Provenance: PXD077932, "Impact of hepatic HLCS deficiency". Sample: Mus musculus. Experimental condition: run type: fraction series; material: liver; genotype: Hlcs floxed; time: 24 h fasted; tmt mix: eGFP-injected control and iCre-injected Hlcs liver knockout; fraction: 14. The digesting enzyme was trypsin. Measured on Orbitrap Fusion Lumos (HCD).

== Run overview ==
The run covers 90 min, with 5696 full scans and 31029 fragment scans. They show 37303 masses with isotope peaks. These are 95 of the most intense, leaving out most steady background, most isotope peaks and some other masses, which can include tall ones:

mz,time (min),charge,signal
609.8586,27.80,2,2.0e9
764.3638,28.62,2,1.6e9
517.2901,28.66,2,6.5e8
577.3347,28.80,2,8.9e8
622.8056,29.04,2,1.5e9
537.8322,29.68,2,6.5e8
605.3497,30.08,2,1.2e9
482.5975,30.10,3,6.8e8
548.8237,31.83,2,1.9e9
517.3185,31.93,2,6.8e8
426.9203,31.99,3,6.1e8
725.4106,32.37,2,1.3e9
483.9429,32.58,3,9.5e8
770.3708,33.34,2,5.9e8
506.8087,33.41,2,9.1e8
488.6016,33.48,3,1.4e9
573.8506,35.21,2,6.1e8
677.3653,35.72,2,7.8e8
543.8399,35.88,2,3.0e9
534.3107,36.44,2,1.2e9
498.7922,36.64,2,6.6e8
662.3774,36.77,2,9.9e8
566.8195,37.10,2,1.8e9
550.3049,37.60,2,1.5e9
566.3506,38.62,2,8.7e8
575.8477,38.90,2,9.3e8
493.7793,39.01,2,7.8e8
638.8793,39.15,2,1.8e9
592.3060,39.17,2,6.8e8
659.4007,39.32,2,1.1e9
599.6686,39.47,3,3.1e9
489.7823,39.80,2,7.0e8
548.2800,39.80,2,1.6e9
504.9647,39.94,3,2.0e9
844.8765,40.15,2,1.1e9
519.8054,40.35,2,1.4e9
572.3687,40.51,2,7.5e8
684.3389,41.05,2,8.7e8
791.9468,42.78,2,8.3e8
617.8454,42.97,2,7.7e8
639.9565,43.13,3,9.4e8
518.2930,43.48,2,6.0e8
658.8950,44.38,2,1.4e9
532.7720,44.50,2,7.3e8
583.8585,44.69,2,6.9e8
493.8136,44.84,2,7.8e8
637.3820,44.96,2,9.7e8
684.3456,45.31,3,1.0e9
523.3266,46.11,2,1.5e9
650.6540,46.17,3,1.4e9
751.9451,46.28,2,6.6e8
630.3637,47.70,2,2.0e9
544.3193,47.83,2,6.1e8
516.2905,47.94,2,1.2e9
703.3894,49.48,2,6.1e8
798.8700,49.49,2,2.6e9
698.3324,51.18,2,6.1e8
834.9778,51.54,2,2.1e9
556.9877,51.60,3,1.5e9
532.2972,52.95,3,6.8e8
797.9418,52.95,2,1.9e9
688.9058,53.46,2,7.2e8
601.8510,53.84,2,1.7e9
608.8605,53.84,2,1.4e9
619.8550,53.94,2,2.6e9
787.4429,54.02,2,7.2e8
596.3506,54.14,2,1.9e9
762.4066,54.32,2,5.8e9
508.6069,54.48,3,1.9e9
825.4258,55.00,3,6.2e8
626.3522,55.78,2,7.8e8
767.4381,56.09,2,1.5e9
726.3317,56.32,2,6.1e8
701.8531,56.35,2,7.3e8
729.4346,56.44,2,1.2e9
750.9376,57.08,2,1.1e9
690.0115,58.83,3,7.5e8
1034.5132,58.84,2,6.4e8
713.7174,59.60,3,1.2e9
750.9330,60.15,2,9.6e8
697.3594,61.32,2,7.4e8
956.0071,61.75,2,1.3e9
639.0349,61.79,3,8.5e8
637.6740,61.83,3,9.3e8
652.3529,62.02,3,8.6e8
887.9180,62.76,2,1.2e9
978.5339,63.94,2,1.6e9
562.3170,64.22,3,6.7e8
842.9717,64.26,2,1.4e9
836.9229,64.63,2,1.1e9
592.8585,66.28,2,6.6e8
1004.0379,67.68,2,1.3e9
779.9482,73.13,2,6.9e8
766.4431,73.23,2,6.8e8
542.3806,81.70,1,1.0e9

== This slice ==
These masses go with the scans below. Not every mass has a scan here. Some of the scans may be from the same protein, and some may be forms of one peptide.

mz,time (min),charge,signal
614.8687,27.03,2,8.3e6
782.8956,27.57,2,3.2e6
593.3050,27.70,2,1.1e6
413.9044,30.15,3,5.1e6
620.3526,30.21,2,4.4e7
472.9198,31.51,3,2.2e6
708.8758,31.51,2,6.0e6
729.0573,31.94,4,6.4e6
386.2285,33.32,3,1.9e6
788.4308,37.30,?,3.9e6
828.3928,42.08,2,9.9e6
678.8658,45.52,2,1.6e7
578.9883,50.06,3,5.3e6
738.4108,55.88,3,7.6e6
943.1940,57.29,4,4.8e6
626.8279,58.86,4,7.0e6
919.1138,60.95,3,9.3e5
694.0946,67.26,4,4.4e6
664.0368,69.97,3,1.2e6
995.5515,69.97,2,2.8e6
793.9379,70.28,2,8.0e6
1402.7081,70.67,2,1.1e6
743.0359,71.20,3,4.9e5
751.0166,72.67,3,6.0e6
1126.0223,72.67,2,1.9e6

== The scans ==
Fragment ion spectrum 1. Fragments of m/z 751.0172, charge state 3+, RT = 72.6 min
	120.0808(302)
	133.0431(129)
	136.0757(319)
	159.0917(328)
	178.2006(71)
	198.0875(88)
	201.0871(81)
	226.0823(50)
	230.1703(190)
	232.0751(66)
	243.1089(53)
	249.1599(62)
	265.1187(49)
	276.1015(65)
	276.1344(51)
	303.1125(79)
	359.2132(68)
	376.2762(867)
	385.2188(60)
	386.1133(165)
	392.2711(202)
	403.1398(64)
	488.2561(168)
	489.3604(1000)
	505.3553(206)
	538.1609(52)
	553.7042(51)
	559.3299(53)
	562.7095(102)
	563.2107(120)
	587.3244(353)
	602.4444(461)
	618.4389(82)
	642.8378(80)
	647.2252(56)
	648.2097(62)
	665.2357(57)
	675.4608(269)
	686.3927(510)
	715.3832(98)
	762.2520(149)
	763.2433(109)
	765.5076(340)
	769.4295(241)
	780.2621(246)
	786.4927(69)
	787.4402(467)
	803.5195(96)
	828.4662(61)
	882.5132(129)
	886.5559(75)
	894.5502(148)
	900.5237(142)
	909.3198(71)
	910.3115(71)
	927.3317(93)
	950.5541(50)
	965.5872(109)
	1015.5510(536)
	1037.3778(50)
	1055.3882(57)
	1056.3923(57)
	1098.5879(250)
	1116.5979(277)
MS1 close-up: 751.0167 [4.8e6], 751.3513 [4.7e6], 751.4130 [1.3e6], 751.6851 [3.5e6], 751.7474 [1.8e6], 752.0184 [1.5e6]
Interpreted peaks: 489.3604 (y2) | 376.2762 (y1) | 602.4444 (y3) | 765.5076 (y4) | 136.0757 (Imm-Y) | 120.0808 (Imm-F) | 780.2621 (b6) | 230.1703 (whole tag) | 386.1133 (b3-NH3) | 762.2520 (b6-H2O) | 894.5502 (y5) | 133.0431 (Imm-C(cam)) | 965.5872 (y6) | 763.2433 (b6-NH3) | 927.3317 (b7) | 201.0871 (internal AE) | 303.1125 (internal C[Carbamidomethyl]AA) | 910.3115 (b7-NH3) | 909.3198 (b7-H2O) | 232.0751 (internal C[Carbamidomethyl]A) | 403.1398 (b3) | 648.2097 (b5-NH3) | 1056.3923 (b8 iso1) | 665.2357 (b5) | 1055.3882 (b8) | 647.2252 (b5-H2O) | 243.1089 (b2) | 538.1609 (internal C[Carbamidomethyl]FDD) | 276.1344 (internal FQ) | 1037.3778 (b8-H2O) | 226.0823 (b2-NH3)
Ranked matches:
  QNC[Carbamidomethyl]FDDFQC[Carbamidomethyl]AAEYLIK[TMT6plex] [near certain]
From: Prolyl endopeptidase (Prep, Q9QUR6)

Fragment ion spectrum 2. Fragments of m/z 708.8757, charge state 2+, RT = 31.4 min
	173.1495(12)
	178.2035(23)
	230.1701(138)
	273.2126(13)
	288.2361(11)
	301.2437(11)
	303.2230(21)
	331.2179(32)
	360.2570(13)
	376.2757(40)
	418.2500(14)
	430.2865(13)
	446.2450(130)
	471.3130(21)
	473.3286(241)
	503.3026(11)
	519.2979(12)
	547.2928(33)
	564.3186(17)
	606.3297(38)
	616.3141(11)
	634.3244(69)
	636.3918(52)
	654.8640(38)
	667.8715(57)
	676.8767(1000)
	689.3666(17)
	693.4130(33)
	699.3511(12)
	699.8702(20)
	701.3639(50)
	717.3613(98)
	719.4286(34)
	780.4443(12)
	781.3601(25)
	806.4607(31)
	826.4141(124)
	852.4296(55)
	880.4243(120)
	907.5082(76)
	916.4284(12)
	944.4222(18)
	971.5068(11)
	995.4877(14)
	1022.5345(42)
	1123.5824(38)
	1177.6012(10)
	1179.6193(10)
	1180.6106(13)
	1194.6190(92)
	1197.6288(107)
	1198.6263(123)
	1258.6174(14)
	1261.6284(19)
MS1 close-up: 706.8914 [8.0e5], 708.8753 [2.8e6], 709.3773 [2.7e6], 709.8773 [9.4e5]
Interpreted peaks: 676.8767 (parent-CH4SO 2+) | 473.3286 (y2) | 230.1701 (whole tag) | 446.2450 (b2) | 880.4243 (b6-CH4SO) | 717.3613 (b5-CH4SO) | 907.5082 (y6-CH4SO) | 634.3244 (b4) | 636.3918 (y3) | 1022.5345 (y7-CH4SO) | 376.2757 (y1) | 606.3297 (a4) | 719.4286 (y4-CH4SO) | 547.2928 (b3) | 331.2179 (b1) | 806.4607 (y5-CH4SO) | 781.3601 (b5) | 303.2230 (a1) | 699.8702 (parent-H2O 2+) | 944.4222 (b6) | 418.2500 (a2) | 916.4284 (a6) | 519.2979 (a3) | 971.5068 (y6) | 616.3141 (b4-H2O)
Ranked matches:
  [TMT6plex]-TDTSM[Oxidation]YPK[TMT6plex] [near certain]
From: Beta-glucuronidase (Gusb, P12265)

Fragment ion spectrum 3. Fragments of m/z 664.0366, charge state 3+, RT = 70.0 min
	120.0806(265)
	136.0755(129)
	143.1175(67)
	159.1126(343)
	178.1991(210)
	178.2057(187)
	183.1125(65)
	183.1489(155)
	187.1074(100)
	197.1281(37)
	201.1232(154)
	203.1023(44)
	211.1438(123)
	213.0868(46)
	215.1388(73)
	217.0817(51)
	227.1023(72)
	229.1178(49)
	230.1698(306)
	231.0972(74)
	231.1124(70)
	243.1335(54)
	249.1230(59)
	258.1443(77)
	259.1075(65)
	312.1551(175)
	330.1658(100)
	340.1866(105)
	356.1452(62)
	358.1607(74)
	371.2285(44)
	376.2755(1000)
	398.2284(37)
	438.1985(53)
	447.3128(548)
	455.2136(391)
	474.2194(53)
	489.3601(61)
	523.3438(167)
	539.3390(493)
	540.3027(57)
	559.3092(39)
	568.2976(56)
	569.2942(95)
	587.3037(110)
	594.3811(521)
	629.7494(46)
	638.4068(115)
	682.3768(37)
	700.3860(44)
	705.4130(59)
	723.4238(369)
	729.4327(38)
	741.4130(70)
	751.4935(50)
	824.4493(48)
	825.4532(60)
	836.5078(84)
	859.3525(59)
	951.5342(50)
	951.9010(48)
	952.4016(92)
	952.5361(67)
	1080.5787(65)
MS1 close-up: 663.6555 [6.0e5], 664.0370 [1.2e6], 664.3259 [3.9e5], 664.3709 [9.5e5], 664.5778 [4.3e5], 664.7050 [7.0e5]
Interpreted peaks: 376.2755 (y1) | 447.3128 (y2) | 594.3811 (y3) | 455.2136 (internal PLED) | 723.4238 (y4) | 230.1698 (whole tag) | 120.0806 (Imm-F) | 312.1551 (b3-H2O) | 183.1489 (internal IP-CO) | 201.1232 (b2) | 211.1438 (internal IP) | 587.3037 (b6) | 340.1866 (internal PLE) | 330.1658 (b3) | 569.2942 (b6-H2O) | 836.5078 (y5) | 258.1443 (internal ISG) | 358.1607 (internal LED) | 215.1388 (internal EI-CO) | 183.1125 (b2-H2O) | 1080.5787 (y7) | 705.4130 (y4-H2O) | 568.2976 (internal PLEDI) | 243.1335 (internal EI) | 217.0817 (internal SE) | 951.5342 (y6) | 229.1178 (internal DI) | 700.3860 (b7) | 371.2285 (internal ISGI) | 559.3092 (a6) | 682.3768 (b7-H2O)
Ranked matches:
  LSEISGIPLEDIEFAK[TMT6plex] [near certain]
From: Ubiquitin carboxyl-terminal hydrolase 47 (Usp47, Q8BY87)

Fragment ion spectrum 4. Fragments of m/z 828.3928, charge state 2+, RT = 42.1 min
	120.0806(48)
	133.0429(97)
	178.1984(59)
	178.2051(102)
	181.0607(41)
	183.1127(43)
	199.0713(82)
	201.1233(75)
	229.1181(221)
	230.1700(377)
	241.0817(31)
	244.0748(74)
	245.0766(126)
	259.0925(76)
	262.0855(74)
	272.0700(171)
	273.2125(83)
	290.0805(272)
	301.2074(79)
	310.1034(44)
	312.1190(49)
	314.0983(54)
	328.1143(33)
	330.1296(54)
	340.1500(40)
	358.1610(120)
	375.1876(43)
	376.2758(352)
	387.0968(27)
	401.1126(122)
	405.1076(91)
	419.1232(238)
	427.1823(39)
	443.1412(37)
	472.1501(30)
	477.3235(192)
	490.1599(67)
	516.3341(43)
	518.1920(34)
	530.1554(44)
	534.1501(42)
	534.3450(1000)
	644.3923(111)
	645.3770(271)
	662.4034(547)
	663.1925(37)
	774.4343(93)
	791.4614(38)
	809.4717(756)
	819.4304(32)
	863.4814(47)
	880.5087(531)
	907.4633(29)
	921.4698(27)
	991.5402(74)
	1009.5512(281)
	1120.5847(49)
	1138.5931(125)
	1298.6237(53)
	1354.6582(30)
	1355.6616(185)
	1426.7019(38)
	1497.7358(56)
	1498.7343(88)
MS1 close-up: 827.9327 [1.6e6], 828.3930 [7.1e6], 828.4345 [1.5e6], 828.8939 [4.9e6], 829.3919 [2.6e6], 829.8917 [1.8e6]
Interpreted peaks: 534.3450 (y3) | 809.4717 (y5) | 662.4034 (y4) | 880.5087 (y6) | 230.1700 (whole tag) | 376.2758 (y1) | 1009.5512 (y7) | 290.0805 (internal EC[Carbamidomethyl]) | 645.3770 (y4-NH3) | 419.1232 (internal EC[Carbamidomethyl]E) | 229.1181 (b2) | 477.3235 (y2) | 272.0700 (internal EC[Carbamidomethyl]-H2O) | 245.0766 (internal DE) | 1138.5931 (y8) | 401.1126 (internal EC[Carbamidomethyl]E-H2O) | 358.1610 (b3) | 644.3923 (y4-H2O) | 133.0429 (Imm-C(cam)) | 405.1076 (internal DEC[Carbamidomethyl]) | 259.0925 (internal EE) | 201.1233 (a2) | 262.0855 (internal EC[Carbamidomethyl]-CO) | 991.5402 (y7-H2O) | 490.1599 (internal C[Carbamidomethyl]EEA) | 330.1296 (internal EEA) | 1298.6237 (y9) | 1120.5847 (y8-H2O) | 312.1190 (internal EEA-H2O) | 120.0806 (Imm-F) | 863.4814 (y6-NH3) | 516.3341 (y3-H2O) | 534.1501 (internal DEC[Carbamidomethyl]E) | 340.1500 (b3-H2O) | 791.4614 (y5-H2O) | 518.1920 (b4) | 241.0817 (internal EE-H2O) | 387.0968 (internal DEC[Carbamidomethyl]-H2O)
Ranked matches:
  LDEC[Carbamidomethyl]EEAFQGTK[TMT6plex] [near certain]
From: Proteasome activator complex subunit 3 (Psme3, P61290)

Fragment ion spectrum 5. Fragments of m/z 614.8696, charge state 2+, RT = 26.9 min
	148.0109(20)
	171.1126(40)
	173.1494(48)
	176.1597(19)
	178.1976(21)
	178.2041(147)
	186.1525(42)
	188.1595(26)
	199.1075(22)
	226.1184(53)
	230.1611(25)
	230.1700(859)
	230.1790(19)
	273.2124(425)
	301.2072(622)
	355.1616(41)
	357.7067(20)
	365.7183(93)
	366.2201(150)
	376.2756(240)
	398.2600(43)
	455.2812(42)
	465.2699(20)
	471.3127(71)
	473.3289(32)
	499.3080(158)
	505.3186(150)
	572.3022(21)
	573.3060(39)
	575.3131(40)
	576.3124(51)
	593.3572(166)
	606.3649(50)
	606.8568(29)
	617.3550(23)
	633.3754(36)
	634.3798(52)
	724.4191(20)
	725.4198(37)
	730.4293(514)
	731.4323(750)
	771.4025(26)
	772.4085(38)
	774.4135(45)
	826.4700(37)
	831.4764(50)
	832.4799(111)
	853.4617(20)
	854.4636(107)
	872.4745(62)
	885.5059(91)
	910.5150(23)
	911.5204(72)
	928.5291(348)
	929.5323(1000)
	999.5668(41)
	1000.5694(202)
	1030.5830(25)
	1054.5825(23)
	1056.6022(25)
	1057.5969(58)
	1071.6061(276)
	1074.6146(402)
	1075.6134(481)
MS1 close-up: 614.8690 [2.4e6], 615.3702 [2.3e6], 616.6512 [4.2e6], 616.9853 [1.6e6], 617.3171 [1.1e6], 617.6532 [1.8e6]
Interpreted peaks: 230.1700 (whole tag) | 301.2072 (b1) | 730.4293 (y4) | 273.2124 (a1) | 928.5291 (y6) | 376.2756 (y1) | 499.3080 (b3) | 505.3186 (y2) | 365.7183 (y4 2+) | 471.3127 (a3) | 831.4764 (y5) | 398.2600 (b2) | 355.1616 (internal PQE) | 633.3754 (y3) | 910.5150 (y6-H2O) | 853.4617 (b6) | 724.4191 (b5)
Ranked matches:
  [TMT6plex]-APTPQEK[TMT6plex] [near certain]
From: General transcription factor IIF subunit 1 (Gtf2f1, Q3THK3)

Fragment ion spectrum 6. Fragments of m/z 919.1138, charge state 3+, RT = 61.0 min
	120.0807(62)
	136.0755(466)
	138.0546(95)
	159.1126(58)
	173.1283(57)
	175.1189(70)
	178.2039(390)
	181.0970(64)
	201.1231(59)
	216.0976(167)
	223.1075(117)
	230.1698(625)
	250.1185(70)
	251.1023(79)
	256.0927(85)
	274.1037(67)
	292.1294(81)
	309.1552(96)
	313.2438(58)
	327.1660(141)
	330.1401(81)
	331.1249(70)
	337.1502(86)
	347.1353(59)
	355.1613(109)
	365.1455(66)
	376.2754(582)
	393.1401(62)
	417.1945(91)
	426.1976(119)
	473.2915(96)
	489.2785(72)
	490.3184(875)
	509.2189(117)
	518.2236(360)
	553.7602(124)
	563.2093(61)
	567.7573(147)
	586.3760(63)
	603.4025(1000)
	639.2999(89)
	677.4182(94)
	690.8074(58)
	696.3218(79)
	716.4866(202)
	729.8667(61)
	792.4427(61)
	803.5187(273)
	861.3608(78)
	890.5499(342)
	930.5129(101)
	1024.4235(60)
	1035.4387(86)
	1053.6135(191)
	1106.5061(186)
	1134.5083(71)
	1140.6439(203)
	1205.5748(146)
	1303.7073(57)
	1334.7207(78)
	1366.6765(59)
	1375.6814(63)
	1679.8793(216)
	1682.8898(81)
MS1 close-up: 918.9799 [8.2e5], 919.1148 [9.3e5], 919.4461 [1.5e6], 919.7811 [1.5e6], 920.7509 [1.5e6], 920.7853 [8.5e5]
Interpreted peaks: 603.4025 (y3) | 490.3184 (y2) | 230.1698 (whole tag) | 376.2754 (y1) | 136.0755 (Imm-Y) | 890.5499 (y6) | 803.5187 (y5) | 1140.6439 (y8) | 716.4866 (y4) | 1053.6135 (y7) | 216.0976 (internal TN) | 426.1976 (b5-H2O) | 223.1075 (internal YS-CO) | 355.1613 (b4-H2O) | 473.2915 (y2-NH3) | 256.0927 (b3-H2O) | 330.1401 (internal SQN) | 251.1023 (internal YS) | 861.3608 (b9) | 331.1249 (internal TND) | 274.1037 (b3) | 365.1455 (internal NYS) | 586.3760 (y3-NH3) | 393.1401 (internal NDY) | 1024.4235 (b10) | 347.1353 (internal NYS-H2O) | 201.1231 (internal SI) | 173.1283 (internal SI-CO) | 1303.7073 (y9)
Ranked matches:
  EGSVASTNDYVSQNYSYSSILNK[TMT6plex] [near certain]
From: Ubiquitin carboxyl-terminal hydrolase 47 (Usp47, Q8BY87)

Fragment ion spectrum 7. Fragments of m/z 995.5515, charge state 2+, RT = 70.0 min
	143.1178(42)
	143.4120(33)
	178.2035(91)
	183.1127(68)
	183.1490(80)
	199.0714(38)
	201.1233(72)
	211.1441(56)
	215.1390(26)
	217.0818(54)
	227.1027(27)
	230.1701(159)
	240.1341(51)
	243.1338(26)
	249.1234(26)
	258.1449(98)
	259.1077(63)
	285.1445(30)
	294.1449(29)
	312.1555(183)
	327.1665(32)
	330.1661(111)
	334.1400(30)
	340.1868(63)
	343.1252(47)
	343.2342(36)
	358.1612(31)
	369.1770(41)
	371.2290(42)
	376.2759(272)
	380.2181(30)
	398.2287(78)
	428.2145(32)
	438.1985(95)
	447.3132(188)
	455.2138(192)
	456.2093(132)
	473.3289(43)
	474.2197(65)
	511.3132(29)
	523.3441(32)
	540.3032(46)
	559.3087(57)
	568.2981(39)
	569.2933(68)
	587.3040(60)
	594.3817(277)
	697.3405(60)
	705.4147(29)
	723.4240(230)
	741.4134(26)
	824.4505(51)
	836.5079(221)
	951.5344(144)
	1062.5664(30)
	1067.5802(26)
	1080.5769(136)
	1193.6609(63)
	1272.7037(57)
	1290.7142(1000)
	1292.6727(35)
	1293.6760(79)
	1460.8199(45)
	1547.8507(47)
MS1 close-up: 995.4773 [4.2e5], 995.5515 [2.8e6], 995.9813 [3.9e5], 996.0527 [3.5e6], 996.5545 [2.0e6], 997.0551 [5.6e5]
The same neutral mass as scan 3, in a different charge state and at about the same time. Recurring here: that scan's b6, y1, y2, y3, y4, y5, y6 and y7.
Interpreted peaks: 1290.7142 (y9) | 594.3817 (y3) | 376.2759 (y1) | 723.4240 (y4) | 836.5079 (y5) | 455.2138 (internal PLED) | 447.3132 (y2) | 312.1555 (b3-H2O) | 230.1701 (whole tag) | 951.5344 (y6) | 1080.5769 (y7) | 330.1661 (b3) | 258.1449 (internal ISG) | 183.1490 (internal IP-CO) | 201.1233 (b2) | 569.2933 (b6-H2O) | 183.1127 (b2-H2O) | 340.1868 (internal PLE) | 1193.6609 (y8) | 697.3405 (internal PLEDIE) | 587.3040 (b6) | 1272.7037 (y9-H2O) | 559.3087 (a6) | 211.1441 (internal IP) | 217.0818 (internal SE) | 240.1341 (internal ISG-H2O) | 1547.8507 (y12) | 1460.8199 (y11) | 371.2290 (internal ISGI) | 568.2981 (internal PLEDI) | 199.0714 (internal SE-H2O) | 358.1612 (internal LED) | 1062.5664 (y7-H2O) | 705.4147 (y4-H2O) | 243.1338 (internal EI) | 215.1390 (internal EI-CO)
Ranked matches:
  LSEISGIPLEDIEFAK[TMT6plex] [near certain]
From: Ubiquitin carboxyl-terminal hydrolase 47 (Usp47, Q8BY87)

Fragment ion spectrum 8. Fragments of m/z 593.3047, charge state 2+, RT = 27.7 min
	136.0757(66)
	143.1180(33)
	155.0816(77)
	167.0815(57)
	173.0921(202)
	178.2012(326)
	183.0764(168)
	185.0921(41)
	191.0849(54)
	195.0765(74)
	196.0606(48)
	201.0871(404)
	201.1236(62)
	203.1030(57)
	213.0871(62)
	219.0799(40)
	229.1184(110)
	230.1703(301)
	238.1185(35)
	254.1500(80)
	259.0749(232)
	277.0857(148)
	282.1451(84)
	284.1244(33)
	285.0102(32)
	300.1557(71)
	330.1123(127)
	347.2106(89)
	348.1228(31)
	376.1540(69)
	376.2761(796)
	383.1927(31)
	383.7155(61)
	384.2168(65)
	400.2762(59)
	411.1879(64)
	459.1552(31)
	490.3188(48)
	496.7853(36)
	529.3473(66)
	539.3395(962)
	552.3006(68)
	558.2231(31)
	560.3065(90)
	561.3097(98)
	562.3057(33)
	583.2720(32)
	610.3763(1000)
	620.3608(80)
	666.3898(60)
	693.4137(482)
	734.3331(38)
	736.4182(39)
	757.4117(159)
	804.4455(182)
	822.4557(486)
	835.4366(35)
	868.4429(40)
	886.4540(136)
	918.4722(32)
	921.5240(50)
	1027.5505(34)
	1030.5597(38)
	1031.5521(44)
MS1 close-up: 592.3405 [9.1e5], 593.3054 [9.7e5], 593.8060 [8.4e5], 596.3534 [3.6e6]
Interpreted peaks: 610.3763 (y3) | 539.3395 (y2) | 376.2761 (y1) | 822.4557 (y5-CH4SO) | 693.4137 (y4-CH4SO) | 201.0871 (b2) | 230.1703 (whole tag) | 259.0749 (internal EM[Oxidation]-H2O) | 173.0921 (a2) | 183.0764 (b2-H2O) | 757.4117 (y4) | 277.0857 (internal EM[Oxidation]) | 886.4540 (y5) | 330.1123 (internal EM[Oxidation]A-H2O) | 229.1184 (internal VE) | 561.3097 (parent-CH4SO 2+) | 282.1451 (b3-H2O) | 300.1557 (b3) | 376.1540 (internal VEM[Oxidation]) | 136.0757 (Imm-Y) | 411.1879 (b4-H2O) | 201.1236 (internal VE-CO) | 191.0849 (internal M[Oxidation]A-CO) | 921.5240 (y6-CH4SO) | 868.4429 (y5-H2O) | 219.0799 (internal M[Oxidation]A) | 583.2720 (b6-CH4SO) | 558.2231 (b5-H2O) | 348.1228 (internal EM[Oxidation]A)
Ranked matches:
  EAVEM[Oxidation]AYK[TMT6plex] [near certain]
From: Ubiquitin carboxyl-terminal hydrolase 47 (Usp47, Q8BY87)

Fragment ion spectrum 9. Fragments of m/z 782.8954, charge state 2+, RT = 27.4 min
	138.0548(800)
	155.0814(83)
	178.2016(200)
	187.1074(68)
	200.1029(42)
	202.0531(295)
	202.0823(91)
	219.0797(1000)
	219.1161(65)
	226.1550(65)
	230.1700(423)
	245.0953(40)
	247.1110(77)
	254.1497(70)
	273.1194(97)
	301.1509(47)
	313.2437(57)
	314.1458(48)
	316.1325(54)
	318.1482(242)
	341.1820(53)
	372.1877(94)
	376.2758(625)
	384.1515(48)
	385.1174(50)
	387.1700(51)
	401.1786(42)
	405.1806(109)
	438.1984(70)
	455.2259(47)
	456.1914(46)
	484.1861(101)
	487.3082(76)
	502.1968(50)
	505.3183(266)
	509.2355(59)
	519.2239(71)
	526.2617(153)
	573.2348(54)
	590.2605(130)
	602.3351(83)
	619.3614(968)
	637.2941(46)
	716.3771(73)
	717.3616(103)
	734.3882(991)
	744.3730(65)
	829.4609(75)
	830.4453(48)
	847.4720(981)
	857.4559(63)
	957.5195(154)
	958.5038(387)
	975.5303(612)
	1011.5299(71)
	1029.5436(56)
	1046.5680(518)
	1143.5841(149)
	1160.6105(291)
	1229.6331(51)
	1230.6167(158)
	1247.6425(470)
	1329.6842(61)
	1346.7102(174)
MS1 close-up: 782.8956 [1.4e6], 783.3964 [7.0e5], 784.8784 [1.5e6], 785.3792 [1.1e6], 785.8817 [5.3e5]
Interpreted peaks: 219.0797 (b2) | 734.3882 (y4) | 847.4720 (y5) | 619.3614 (y3) | 376.2758 (y1) | 975.5303 (y6) | 1046.5680 (y7) | 1247.6425 (y9) | 230.1700 (whole tag) | 958.5038 (y6-NH3) | 1160.6105 (y8) | 505.3183 (y2) | 318.1482 (b3) | 1346.7102 (y10) | 1230.6167 (y9-NH3) | 957.5195 (y6-H2O) | 526.2617 (b6-CH4SO) | 1143.5841 (y8-NH3) | 590.2605 (b6) | 405.1806 (b4) | 717.3616 (y4-NH3) | 273.1194 (internal SNA) | 372.1877 (internal VSNA) | 202.0823 (internal SN) | 155.0814 (b2-CH4SO) | 602.3351 (y3-NH3) | 247.1110 (internal M[Oxidation]V) | 487.3082 (y2-H2O) | 829.4609 (y5-H2O) | 716.3771 (y4-H2O) | 519.2239 (b5) | 254.1497 (b3-CH4SO) | 187.1074 (internal VS) | 219.1161 (internal M[Oxidation]V-CO) | 1329.6842 (y10-NH3) | 1029.5436 (y7-NH3) | 573.2348 (b6-NH3) | 341.1820 (b4-CH4SO) | 387.1700 (b4-H2O) | 1229.6331 (y9-H2O) | 502.1968 (b5-NH3) | 314.1458 (internal NAQ) | 830.4453 (y5-NH3) | 455.2259 (b5-CH4SO) | 301.1509 (internal VSN) | 401.1786 (internal SNAQ) | 200.1029 (internal AQ)
Ranked matches:
  AM[Oxidation]VSNAQLDNEK[TMT6plex] [near certain]
From: Leucine-rich repeat flightless-interacting protein 1 (Lrrfip1, Q3UZ39) (or a close relative)

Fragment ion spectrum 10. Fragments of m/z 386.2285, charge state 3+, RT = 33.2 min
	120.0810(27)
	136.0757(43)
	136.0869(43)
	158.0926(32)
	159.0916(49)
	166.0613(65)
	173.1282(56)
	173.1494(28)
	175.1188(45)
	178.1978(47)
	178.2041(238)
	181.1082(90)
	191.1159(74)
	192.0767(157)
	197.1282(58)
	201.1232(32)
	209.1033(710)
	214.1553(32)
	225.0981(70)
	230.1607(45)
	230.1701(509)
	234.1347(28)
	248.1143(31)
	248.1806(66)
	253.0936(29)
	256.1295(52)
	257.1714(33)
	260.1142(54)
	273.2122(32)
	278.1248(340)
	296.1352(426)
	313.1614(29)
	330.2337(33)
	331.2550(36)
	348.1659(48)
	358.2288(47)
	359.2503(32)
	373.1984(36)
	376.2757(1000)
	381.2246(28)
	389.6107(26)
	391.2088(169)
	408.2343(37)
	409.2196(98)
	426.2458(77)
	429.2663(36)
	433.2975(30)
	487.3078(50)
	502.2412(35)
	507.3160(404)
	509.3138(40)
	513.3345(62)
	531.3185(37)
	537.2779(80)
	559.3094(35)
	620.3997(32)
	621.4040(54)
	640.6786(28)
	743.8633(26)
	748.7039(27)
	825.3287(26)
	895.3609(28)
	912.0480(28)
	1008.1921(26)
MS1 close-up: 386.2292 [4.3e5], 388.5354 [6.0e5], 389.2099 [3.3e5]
Interpreted peaks: 376.2757 (y1) | 209.1033 (b2) | 230.1701 (whole tag) | 296.1352 (b3) | 507.3160 (y2) | 278.1248 (b3-H2O) | 391.2088 (b7 2+) | 409.2196 (b4) | 181.1082 (a2) | 537.2779 (b5) | 225.0981 (internal HS) | 173.1282 (internal SI-CO) | 201.1232 (internal SI) | 359.2503 (y1-NH3) | 620.3997 (y3) | 381.2246 (a4)
Ranked matches:
  AHSIQIMK[TMT6plex] [near certain]
From: Large ribosomal subunit protein eL20 (Rpl18a, P62717)

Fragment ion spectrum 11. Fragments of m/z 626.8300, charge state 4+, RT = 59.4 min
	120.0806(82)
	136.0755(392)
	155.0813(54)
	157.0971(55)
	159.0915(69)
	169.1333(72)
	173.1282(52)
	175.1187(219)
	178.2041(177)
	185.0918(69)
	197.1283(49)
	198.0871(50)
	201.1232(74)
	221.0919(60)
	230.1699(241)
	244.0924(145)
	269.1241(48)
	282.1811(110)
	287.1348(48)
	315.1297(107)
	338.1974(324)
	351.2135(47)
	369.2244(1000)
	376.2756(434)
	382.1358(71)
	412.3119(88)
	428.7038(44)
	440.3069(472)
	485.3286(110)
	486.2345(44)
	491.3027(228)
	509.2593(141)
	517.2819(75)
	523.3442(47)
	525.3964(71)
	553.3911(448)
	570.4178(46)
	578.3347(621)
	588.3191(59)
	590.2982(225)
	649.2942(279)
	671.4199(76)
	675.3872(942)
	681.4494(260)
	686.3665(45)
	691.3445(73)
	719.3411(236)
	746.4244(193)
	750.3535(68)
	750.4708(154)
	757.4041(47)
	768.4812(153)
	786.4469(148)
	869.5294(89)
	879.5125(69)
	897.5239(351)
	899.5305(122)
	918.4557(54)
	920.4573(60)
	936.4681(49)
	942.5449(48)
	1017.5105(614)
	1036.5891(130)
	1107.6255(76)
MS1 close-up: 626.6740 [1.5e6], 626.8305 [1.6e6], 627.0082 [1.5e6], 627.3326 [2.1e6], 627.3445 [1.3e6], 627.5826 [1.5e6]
Interpreted peaks: 369.2244 (y3) | 1017.5105 (y9) | 440.3069 (b2) | 553.3911 (b3) | 136.0755 (Imm-Y) | 897.5239 (b6) | 649.2942 (internal PGIHED) | 681.4494 (b4) | 230.1699 (whole tag) | 175.1187 (y1) | 750.4708 (b5-H2O) | 768.4812 (b5) | 244.0924 (internal GAD) | 509.2593 (y9 2+) | 282.1811 (internal AIP) | 315.1297 (internal GADA) | 869.5294 (a6) | 412.3119 (a2) | 525.3964 (a3) | 382.1358 (internal HED) | 879.5125 (b6-H2O) | 750.3535 (y6) | 221.0919 (internal YG) | 920.4573 (y8) | 155.0813 (internal PG) | 351.2135 (y3-H2O)
Ranked matches:
  [TMT6plex]-PIIQSEYGADAIPGIHEDPPR [near certain]
From: Beta-glucuronidase (Gusb, P12265)

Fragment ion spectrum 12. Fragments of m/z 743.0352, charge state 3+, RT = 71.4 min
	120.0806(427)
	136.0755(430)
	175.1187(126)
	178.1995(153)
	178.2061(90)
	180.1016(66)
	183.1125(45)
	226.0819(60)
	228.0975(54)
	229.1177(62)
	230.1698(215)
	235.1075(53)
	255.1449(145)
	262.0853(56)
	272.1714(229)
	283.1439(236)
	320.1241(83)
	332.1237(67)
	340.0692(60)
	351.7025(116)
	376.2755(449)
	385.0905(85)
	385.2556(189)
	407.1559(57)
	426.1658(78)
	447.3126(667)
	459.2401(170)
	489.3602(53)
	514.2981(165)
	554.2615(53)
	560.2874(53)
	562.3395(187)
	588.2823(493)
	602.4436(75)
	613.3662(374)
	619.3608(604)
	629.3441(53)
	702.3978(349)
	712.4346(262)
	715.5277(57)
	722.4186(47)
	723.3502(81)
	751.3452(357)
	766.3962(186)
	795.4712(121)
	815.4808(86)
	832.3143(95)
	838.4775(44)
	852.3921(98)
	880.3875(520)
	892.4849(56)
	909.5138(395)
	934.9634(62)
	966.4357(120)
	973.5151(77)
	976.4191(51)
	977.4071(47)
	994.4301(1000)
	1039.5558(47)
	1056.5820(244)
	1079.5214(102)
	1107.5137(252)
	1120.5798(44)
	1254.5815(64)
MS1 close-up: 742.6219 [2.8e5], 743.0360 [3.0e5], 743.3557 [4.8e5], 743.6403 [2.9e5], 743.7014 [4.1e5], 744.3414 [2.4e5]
Interpreted peaks: 994.4301 (b6) | 880.3875 (b5) | 588.2823 (b3) | 136.0755 (Imm-Y) | 120.0806 (Imm-F) | 909.5138 (y8-CH4SO) | 613.3662 (y5) | 751.3452 (b4) | 712.4346 (y6) | 1107.5137 (b7) | 1056.5820 (y9-CH4SO) | 272.1714 (y2) | 230.1698 (whole tag) | 385.2556 (y3) | 459.2401 (b2) | 514.2981 (y4) | 255.1449 (y2-NH3) | 175.1187 (y1) | 795.4712 (y7-CH4SO) | 966.4357 (a6) | 1079.5214 (a7) | 852.3921 (a5) | 723.3502 (a4) | 973.5151 (y8) | 1254.5815 (b8) | 229.1177 (internal VE) | 407.1559 (internal YEN) | 262.0853 (internal NM[Oxidation]) | 560.2874 (a3) | 976.4191 (b6-H2O) | 977.4071 (b6-NH3) | 1120.5798 (y9)
Ranked matches:
  [TMT6plex]-NDEYENLFNM[Oxidation]VVEIPR [near certain]
From: Inorganic pyrophosphatase 2, mitochondrial (Ppa2, Q91VM9)

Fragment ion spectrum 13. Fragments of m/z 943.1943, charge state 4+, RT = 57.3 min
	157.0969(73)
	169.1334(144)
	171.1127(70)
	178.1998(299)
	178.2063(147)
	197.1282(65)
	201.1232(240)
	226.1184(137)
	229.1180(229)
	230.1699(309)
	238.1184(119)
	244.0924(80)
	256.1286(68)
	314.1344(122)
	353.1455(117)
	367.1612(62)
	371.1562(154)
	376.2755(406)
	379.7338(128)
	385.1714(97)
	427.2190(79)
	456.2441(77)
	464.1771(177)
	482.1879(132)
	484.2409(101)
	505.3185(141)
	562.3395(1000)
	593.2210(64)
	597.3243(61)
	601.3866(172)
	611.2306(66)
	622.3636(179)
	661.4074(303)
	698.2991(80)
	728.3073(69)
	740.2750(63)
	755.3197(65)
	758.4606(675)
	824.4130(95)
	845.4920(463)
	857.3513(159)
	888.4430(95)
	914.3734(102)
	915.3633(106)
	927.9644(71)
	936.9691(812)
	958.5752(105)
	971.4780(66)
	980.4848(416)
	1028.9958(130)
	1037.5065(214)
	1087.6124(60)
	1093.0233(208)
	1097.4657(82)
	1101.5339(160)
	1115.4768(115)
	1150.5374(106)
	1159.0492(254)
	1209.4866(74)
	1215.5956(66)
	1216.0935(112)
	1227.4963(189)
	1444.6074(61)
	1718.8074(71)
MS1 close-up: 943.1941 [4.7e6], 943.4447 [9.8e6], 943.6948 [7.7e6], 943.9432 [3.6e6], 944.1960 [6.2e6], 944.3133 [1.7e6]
Interpreted peaks: 562.3395 (y3) | 936.9691 (y14 2+) | 758.4606 (y5) | 845.4920 (y6) | 980.4848 (y15 2+) | 376.2755 (y1) | 230.1699 (whole tag) | 661.4074 (y4) | 1159.0492 (y18 2+) | 201.1232 (a2) | 229.1180 (b2) | 1037.5065 (y16 2+) | 1093.0233 (y17-NH3 2+) | 1227.4963 (b12) | 622.3636 (y9 2+) | 1101.5339 (y17 2+) | 857.3513 (b8) | 371.1562 (internal DGPT) | 169.1334 (internal PV-CO) | 505.3185 (y2) | 226.1184 (internal PQ) | 1028.9958 (y16-NH3 2+) | 379.7338 (y5 2+) | 314.1344 (internal PTD) | 238.1184 (internal GPT-H2O) | 1216.0935 (y19 2+ iso1) | 1150.5374 (y18-NH3 2+) | 958.5752 (y7) | 914.3734 (b9) | 385.1714 (internal GPTE) | 888.4430 (y13 2+) | 824.4130 (y12 2+) | 244.0924 (internal DQ) | 427.2190 (internal PTDI) | 1209.4866 (b12-H2O) | 157.0969 (internal VG) | 927.9644 (y14-H2O 2+) | 728.3073 (b7) | 256.1286 (internal GPT) | 971.4780 (y15-H2O 2+) | 1215.5956 (y19 2+) | 197.1282 (internal PV) | 1087.6124 (y8)
Ranked matches:
  VEEDGPTEGPTDILDQNSPQC[Carbamidomethyl]EDREISPVGEK[TMT6plex] [near certain]
From: Leucine-rich repeat flightless-interacting protein 1 (Lrrfip1, Q3UZ39)

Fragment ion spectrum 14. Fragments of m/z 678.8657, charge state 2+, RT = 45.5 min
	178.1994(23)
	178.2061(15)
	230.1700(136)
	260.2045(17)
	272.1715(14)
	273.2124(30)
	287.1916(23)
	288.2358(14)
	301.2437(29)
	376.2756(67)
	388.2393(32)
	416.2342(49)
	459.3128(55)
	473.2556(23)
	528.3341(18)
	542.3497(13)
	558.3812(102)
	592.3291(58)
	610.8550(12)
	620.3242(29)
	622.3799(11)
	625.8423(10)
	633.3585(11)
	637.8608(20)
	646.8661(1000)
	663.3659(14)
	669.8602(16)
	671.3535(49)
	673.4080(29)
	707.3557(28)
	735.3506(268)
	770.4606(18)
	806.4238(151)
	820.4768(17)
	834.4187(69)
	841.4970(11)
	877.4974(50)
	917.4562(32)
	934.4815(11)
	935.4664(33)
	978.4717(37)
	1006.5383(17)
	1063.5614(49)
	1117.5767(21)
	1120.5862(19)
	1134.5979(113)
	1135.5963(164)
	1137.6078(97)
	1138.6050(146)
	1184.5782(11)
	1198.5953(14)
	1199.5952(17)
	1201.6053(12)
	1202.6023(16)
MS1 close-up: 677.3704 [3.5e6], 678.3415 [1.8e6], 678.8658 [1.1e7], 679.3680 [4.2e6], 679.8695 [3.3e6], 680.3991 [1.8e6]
Interpreted peaks: 646.8661 (parent-CH4SO 2+) | 735.3506 (b5) | 806.4238 (a6) | 230.1700 (whole tag) | 558.3812 (y3-CH4SO) | 834.4187 (b6) | 376.2756 (y1) | 592.3291 (a4) | 459.3128 (y2-CH4SO) | 877.4974 (y6-CH4SO) | 416.2342 (b2) | 917.4562 (b7-CH4SO) | 388.2393 (a2) | 620.3242 (b4) | 673.4080 (y4-CH4SO) | 707.3557 (a5) | 287.1916 (b1) | 473.2556 (b3) | 820.4768 (y5-CH4SO) | 1006.5383 (y7-CH4SO) | 669.8602 (parent-H2O 2+) | 622.3799 (y3)
Ranked matches:
  [TMT6plex]-GEGFDVM[Oxidation]K[TMT6plex] [near certain]
From: Developmentally-regulated GTP-binding protein 2 (Drg2, Q9QXB9)

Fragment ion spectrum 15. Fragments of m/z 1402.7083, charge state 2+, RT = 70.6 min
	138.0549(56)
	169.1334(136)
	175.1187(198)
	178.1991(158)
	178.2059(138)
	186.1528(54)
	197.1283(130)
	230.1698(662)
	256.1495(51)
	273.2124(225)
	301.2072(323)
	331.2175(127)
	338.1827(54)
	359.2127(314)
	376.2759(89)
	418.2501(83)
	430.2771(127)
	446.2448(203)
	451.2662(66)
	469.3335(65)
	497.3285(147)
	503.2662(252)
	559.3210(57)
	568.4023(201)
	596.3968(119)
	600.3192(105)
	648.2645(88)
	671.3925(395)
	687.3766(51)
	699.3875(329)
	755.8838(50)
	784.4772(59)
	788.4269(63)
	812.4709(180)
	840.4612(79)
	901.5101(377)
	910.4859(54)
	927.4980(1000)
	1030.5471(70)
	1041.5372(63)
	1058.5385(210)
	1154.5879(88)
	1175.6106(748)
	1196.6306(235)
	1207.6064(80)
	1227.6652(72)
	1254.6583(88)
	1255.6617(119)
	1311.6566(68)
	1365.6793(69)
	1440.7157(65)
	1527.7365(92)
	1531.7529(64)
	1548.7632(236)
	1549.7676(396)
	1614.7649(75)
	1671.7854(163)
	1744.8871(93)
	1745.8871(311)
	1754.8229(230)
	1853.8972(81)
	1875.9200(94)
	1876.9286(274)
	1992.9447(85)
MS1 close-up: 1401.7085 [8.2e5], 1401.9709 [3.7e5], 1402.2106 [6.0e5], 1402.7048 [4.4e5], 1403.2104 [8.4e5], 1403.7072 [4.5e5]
Interpreted peaks: 927.4980 (b7) | 230.1698 (whole tag) | 671.3925 (a5) | 901.5101 (y8) | 699.3875 (b5) | 359.2127 (b1) | 503.2662 (b3) | 1058.5385 (b8) | 446.2448 (b2) | 175.1187 (y1) | 812.4709 (b6) | 169.1334 (internal PV-CO) | 197.1283 (internal PV) | 430.2771 (y4) | 331.2175 (a1) | 1255.6617 (b10 iso1) | 600.3192 (b4) | 1254.6583 (b10) | 418.2501 (a2) | 1030.5471 (a8) | 788.4269 (y7) | 784.4772 (a6) | 559.3210 (y5) | 687.3766 (y6)
Ranked matches:
  [TMT6plex]-ESGPVLDMPVPSSFN[Deamidated]DITQEAALR at M+1 [likely]
  [TMT6plex]-ESGPVLDMPVPSSFNDITQEAALR at M+2 [long shot]
From: Beta-glucuronidase (Gusb, P12265)

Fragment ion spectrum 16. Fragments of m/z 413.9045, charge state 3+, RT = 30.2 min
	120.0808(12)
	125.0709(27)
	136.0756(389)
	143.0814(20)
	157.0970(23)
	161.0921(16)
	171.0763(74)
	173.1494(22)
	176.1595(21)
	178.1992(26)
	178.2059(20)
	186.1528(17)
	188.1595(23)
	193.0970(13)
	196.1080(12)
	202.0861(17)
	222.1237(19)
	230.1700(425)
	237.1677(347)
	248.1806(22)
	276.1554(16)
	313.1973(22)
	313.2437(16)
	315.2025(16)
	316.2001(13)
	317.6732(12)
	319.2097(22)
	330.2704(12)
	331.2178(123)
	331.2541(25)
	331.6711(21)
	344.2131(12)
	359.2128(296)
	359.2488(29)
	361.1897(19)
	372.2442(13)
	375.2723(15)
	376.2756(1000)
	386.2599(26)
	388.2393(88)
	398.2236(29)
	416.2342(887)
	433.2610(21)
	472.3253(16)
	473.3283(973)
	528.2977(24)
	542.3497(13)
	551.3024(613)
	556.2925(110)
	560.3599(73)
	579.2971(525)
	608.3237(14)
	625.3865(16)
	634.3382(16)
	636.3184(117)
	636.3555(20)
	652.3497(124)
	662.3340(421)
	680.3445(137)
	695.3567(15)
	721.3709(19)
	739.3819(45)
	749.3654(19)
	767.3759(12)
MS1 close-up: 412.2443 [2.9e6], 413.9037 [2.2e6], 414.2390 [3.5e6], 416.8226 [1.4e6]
Interpreted peaks: 376.2756 (y1) | 473.3283 (y2) | 416.2342 (b2) | 551.3024 (a3) | 579.2971 (b3) | 230.1700 (whole tag) | 662.3340 (b4-H2O) | 136.0756 (Imm-Y) | 237.1677 (y2 2+) | 359.2128 (b1) | 680.3445 (b4) | 652.3497 (a4) | 331.2178 (a1) | 388.2393 (a2) | 560.3599 (y3) | 739.3819 (a5) | 398.2236 (b2-H2O) | 359.2488 (y1-NH3) | 749.3654 (b5-H2O) | 542.3497 (y3-H2O) | 767.3759 (b5)
Ranked matches:
  [TMT6plex]-EGYTSPK[TMT6plex] [near certain]
From: Prolyl endopeptidase (Prep, Q9QUR6)

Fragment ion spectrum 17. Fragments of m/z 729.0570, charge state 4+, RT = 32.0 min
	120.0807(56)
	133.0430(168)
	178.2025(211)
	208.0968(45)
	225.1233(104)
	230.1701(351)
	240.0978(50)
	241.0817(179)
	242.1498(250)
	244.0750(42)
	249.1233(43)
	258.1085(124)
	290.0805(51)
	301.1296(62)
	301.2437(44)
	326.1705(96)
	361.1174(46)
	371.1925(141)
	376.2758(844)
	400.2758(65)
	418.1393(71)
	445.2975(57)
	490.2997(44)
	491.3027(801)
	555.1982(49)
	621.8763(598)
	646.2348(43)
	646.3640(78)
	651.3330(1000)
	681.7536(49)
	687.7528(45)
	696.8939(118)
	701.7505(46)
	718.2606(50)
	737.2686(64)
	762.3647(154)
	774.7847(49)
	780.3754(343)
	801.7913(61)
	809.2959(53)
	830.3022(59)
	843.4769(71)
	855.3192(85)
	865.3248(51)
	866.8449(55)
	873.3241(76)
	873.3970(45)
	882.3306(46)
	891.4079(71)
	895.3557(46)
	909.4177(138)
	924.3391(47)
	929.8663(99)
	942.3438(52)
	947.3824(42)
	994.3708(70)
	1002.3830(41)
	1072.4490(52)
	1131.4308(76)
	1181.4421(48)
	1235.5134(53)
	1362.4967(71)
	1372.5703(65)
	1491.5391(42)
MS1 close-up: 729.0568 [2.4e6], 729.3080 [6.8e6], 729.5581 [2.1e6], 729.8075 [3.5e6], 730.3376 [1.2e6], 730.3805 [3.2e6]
Interpreted peaks: 651.3330 (y3) | 376.2758 (y1) | 491.3027 (y2) | 230.1701 (whole tag) | 780.3754 (y4) | 242.1498 (b2) | 133.0430 (Imm-C(cam)) | 762.3647 (y4-H2O) | 371.1925 (b3) | 909.4177 (y5) | 258.1085 (internal QE) | 225.1233 (b2-NH3) | 929.8663 (b15-H2O 2+) | 326.1705 (y3 2+) | 891.4079 (y5-H2O) | 418.1393 (internal C[Carbamidomethyl]EQ) | 1372.5703 (b10) | 301.1296 (internal HY) | 120.0807 (Imm-F) | 866.8449 (b13 2+) | 1235.5134 (b9) | 1072.4490 (b8) | 290.0805 (internal C[Carbamidomethyl]E) | 240.0978 (internal QE-H2O) | 555.1982 (internal C[Carbamidomethyl]EQH) | 361.1174 (internal C[Carbamidomethyl]AE) | 895.3557 (b14 2+)
Ranked matches:
  IQEFC[Carbamidomethyl]EQHYHC[Carbamidomethyl]AEGSQEEC[Carbamidomethyl]DK[TMT6plex] [near certain]
From: Tyrosine aminotransferase (Tat, Q8QZR1)

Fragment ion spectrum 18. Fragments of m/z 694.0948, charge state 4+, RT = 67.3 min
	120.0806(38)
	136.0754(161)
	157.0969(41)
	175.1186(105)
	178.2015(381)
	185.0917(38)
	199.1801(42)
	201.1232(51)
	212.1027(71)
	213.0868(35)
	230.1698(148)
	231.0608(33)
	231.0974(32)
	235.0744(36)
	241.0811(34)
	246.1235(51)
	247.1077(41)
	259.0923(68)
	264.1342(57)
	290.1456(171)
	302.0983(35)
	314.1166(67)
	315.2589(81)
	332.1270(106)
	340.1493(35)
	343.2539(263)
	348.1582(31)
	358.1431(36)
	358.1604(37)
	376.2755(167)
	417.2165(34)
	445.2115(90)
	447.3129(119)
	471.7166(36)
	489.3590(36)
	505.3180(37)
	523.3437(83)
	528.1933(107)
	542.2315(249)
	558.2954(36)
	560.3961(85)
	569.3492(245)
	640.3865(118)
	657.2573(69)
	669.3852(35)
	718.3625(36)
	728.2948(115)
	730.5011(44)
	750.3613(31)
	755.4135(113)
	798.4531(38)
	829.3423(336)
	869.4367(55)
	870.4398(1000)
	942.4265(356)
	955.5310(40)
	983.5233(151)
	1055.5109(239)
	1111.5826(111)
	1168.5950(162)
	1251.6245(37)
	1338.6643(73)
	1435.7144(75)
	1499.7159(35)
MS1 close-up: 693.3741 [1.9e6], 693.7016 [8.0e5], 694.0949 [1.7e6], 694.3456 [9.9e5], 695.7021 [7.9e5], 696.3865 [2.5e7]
Interpreted peaks: 870.4398 (b6) | 942.4265 (y8) | 829.3423 (y7) | 343.2539 (b1) | 542.2315 (y4) | 569.3492 (b3) | 1055.5109 (y9) | 290.1456 (y2) | 1168.5950 (y10) | 136.0754 (Imm-Y) | 983.5233 (b7) | 230.1698 (whole tag) | 640.3865 (b4) | 728.2948 (y6) | 755.4135 (b5) | 1111.5826 (b8) | 528.1933 (internal PEADD) | 332.1270 (internal PSM[Oxidation]) | 175.1186 (y1) | 445.2115 (internal PSM[Oxidation]L) | 315.2589 (a1) | 1435.7144 (y13-CH4SO) | 1338.6643 (y12-CH4SO) | 657.2573 (y5) | 314.1166 (internal PSM[Oxidation]-H2O) | 157.0969 (internal PS-CO) | 955.5310 (a7) | 185.0917 (internal PS) | 1251.6245 (y11-CH4SO) | 235.0744 (internal SM[Oxidation]) | 718.3625 (y13-CH4SO 2+) | 558.2954 (internal PSM[Oxidation]LL) | 471.7166 (y8 2+) | 302.0983 (internal ADD) | 1499.7159 (y13) | 231.0608 (internal DD) | 348.1582 (internal SM[Oxidation]L) | 750.3613 (y13 2+)
Ranked matches:
  [TMT6plex]-LPEADDIQYPSM[Oxidation]LLLTADHDDR [near certain]
From: Prolyl endopeptidase (Prep, Q9QUR6)

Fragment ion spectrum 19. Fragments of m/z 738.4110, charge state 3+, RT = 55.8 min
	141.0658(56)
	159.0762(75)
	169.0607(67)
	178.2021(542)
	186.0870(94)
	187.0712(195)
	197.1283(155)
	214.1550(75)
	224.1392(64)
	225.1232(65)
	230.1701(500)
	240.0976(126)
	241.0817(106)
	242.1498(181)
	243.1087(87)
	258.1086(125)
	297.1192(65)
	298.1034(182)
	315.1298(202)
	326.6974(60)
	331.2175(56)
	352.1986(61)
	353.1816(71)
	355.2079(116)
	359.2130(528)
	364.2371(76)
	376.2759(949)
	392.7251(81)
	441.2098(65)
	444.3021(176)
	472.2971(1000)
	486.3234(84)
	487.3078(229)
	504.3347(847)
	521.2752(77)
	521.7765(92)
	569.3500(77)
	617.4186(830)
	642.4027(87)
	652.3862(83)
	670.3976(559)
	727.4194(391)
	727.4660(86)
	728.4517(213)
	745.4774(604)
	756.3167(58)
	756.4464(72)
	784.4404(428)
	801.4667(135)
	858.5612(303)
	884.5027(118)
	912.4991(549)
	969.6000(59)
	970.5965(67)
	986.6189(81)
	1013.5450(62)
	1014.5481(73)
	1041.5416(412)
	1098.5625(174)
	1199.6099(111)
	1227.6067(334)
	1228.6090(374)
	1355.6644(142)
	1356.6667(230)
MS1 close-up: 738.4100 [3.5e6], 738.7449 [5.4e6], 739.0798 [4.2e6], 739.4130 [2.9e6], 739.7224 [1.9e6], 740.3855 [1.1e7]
Interpreted peaks: 472.2971 (b2) | 376.2759 (y1) | 504.3347 (y2) | 617.4186 (y3) | 745.4774 (y4) | 670.3976 (b4) | 912.4991 (b7) | 359.2130 (b1) | 230.1701 (whole tag) | 784.4404 (b6) | 1041.5416 (b8) | 727.4194 (b5) | 1228.6090 (b10 iso1) | 1227.6067 (b10) | 858.5612 (y5) | 1356.6667 (b11 iso1) | 487.3078 (y2-NH3) | 728.4517 (y4-NH3) | 315.1298 (internal GQE) | 187.0712 (internal EG) | 242.1498 (internal QL) | 444.3021 (a2) | 1098.5625 (b9) | 1355.6644 (b11) | 240.0976 (internal QE-H2O) | 258.1086 (internal QE) | 884.5027 (a7) | 1199.6099 (a10) | 186.0870 (internal GQ) | 642.4027 (a4) | 243.1087 (internal GGQ) | 727.4660 (y4-H2O) | 486.3234 (y2-H2O) | 652.3862 (b4-H2O) | 986.6189 (y6) | 569.3500 (b3) | 159.0762 (internal TG) | 214.1550 (internal QL-CO) | 1014.5481 (a8 iso1) | 756.4464 (a6) | 970.5965 (y6-NH3 iso1) | 169.0607 (internal EG-H2O) | 297.1192 (internal GQE-H2O) | 441.2098 (internal PTGGQ) | 1013.5450 (a8) | 969.6000 (y6-NH3) | 141.0658 (internal TG-H2O) | 331.2175 (a1)
Ranked matches:
  [TMT6plex]-ELPTGGQEGEQLQLQK[TMT6plex] [near certain]
From: Synaptosomal-associated protein 47 (Snap47, Q8R570)

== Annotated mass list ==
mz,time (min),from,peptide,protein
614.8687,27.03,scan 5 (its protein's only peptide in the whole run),[TMT6plex]-APTPQEK[TMT6plex],Gtf2f1 (rests on one peptide)
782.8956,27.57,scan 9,AM[Oxidation]VSNAQLDNEK[TMT6plex],Lrrfip1 (or a close relative)
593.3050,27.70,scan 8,EAVEM[Oxidation]AYK[TMT6plex],Usp47
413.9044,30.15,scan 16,[TMT6plex]-EGYTSPK[TMT6plex],Prep
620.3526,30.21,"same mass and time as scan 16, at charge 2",[TMT6plex]-EGYTSPK[TMT6plex],Prep
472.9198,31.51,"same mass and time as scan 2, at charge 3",[TMT6plex]-TDTSM[Oxidation]YPK[TMT6plex],Gusb
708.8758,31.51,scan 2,[TMT6plex]-TDTSM[Oxidation]YPK[TMT6plex],Gusb
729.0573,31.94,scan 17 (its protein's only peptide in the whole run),IQEFC[Carbamidomethyl]EQHYHC[Carbamidomethyl]AEGSQEEC[Carbamidomethyl]DK[TMT6plex],Tat (rests on one peptide)
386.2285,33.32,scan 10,AHSIQIMK[TMT6plex],Rpl18a
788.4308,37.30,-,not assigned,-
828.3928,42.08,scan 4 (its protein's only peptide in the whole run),LDEC[Carbamidomethyl]EEAFQGTK[TMT6plex],Psme3 (rests on one peptide)
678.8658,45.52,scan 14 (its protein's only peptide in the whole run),[TMT6plex]-GEGFDVM[Oxidation]K[TMT6plex],Drg2 (rests on one peptide)
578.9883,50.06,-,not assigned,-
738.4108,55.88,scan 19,[TMT6plex]-ELPTGGQEGEQLQLQK[TMT6plex],Snap47
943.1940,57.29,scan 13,VEEDGPTEGPTDILDQNSPQC[Carbamidomethyl]EDREISPVGEK[TMT6plex],Lrrfip1
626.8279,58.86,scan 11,[TMT6plex]-PIIQSEYGADAIPGIHEDPPR,Gusb
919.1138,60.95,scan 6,EGSVASTNDYVSQNYSYSSILNK[TMT6plex],Usp47
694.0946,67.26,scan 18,[TMT6plex]-LPEADDIQYPSM[Oxidation]LLLTADHDDR,Prep
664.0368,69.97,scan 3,LSEISGIPLEDIEFAK[TMT6plex],Usp47
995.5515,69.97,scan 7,LSEISGIPLEDIEFAK[TMT6plex],Usp47
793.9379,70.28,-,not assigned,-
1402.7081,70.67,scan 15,[TMT6plex]-ESGPVLDMPVPSSFN[Deamidated]DITQEAALR at M+1 (uncertain),Gusb
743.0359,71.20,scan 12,[TMT6plex]-NDEYENLFNM[Oxidation]VVEIPR,Ppa2
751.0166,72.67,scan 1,QNC[Carbamidomethyl]FDDFQC[Carbamidomethyl]AAEYLIK[TMT6plex],Prep
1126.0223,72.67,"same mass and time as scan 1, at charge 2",QNC[Carbamidomethyl]FDDFQC[Carbamidomethyl]AAEYLIK[TMT6plex],Prep

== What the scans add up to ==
- Scans 1, 16 and 18: 3 peptides of Prolyl endopeptidase (Prep, Q9QUR6). These scans cover residues 524-546 and 622-643 of its 710 residues.
- Scans 2, 11 and 15: 3 peptides of Beta-glucuronidase (Gusb, P12265). These scans cover residues 70-93, 189-196 and 531-551 of its 648 residues.
- Scans 3, 6, 7 and 8: 3 peptides of Ubiquitin carboxyl-terminal hydrolase 47 (Usp47, Q8BY87). These scans cover residues 160-182, 636-643 and 1260-1275 of its 1376 residues.
- Scans 9 and 13: 2 peptides of Leucine-rich repeat flightless-interacting protein 1 (Lrrfip1, Q3UZ39). These scans cover residues 118-129 and 632-663 of its 729 residues. 1 of the peptides could also come from a close relative.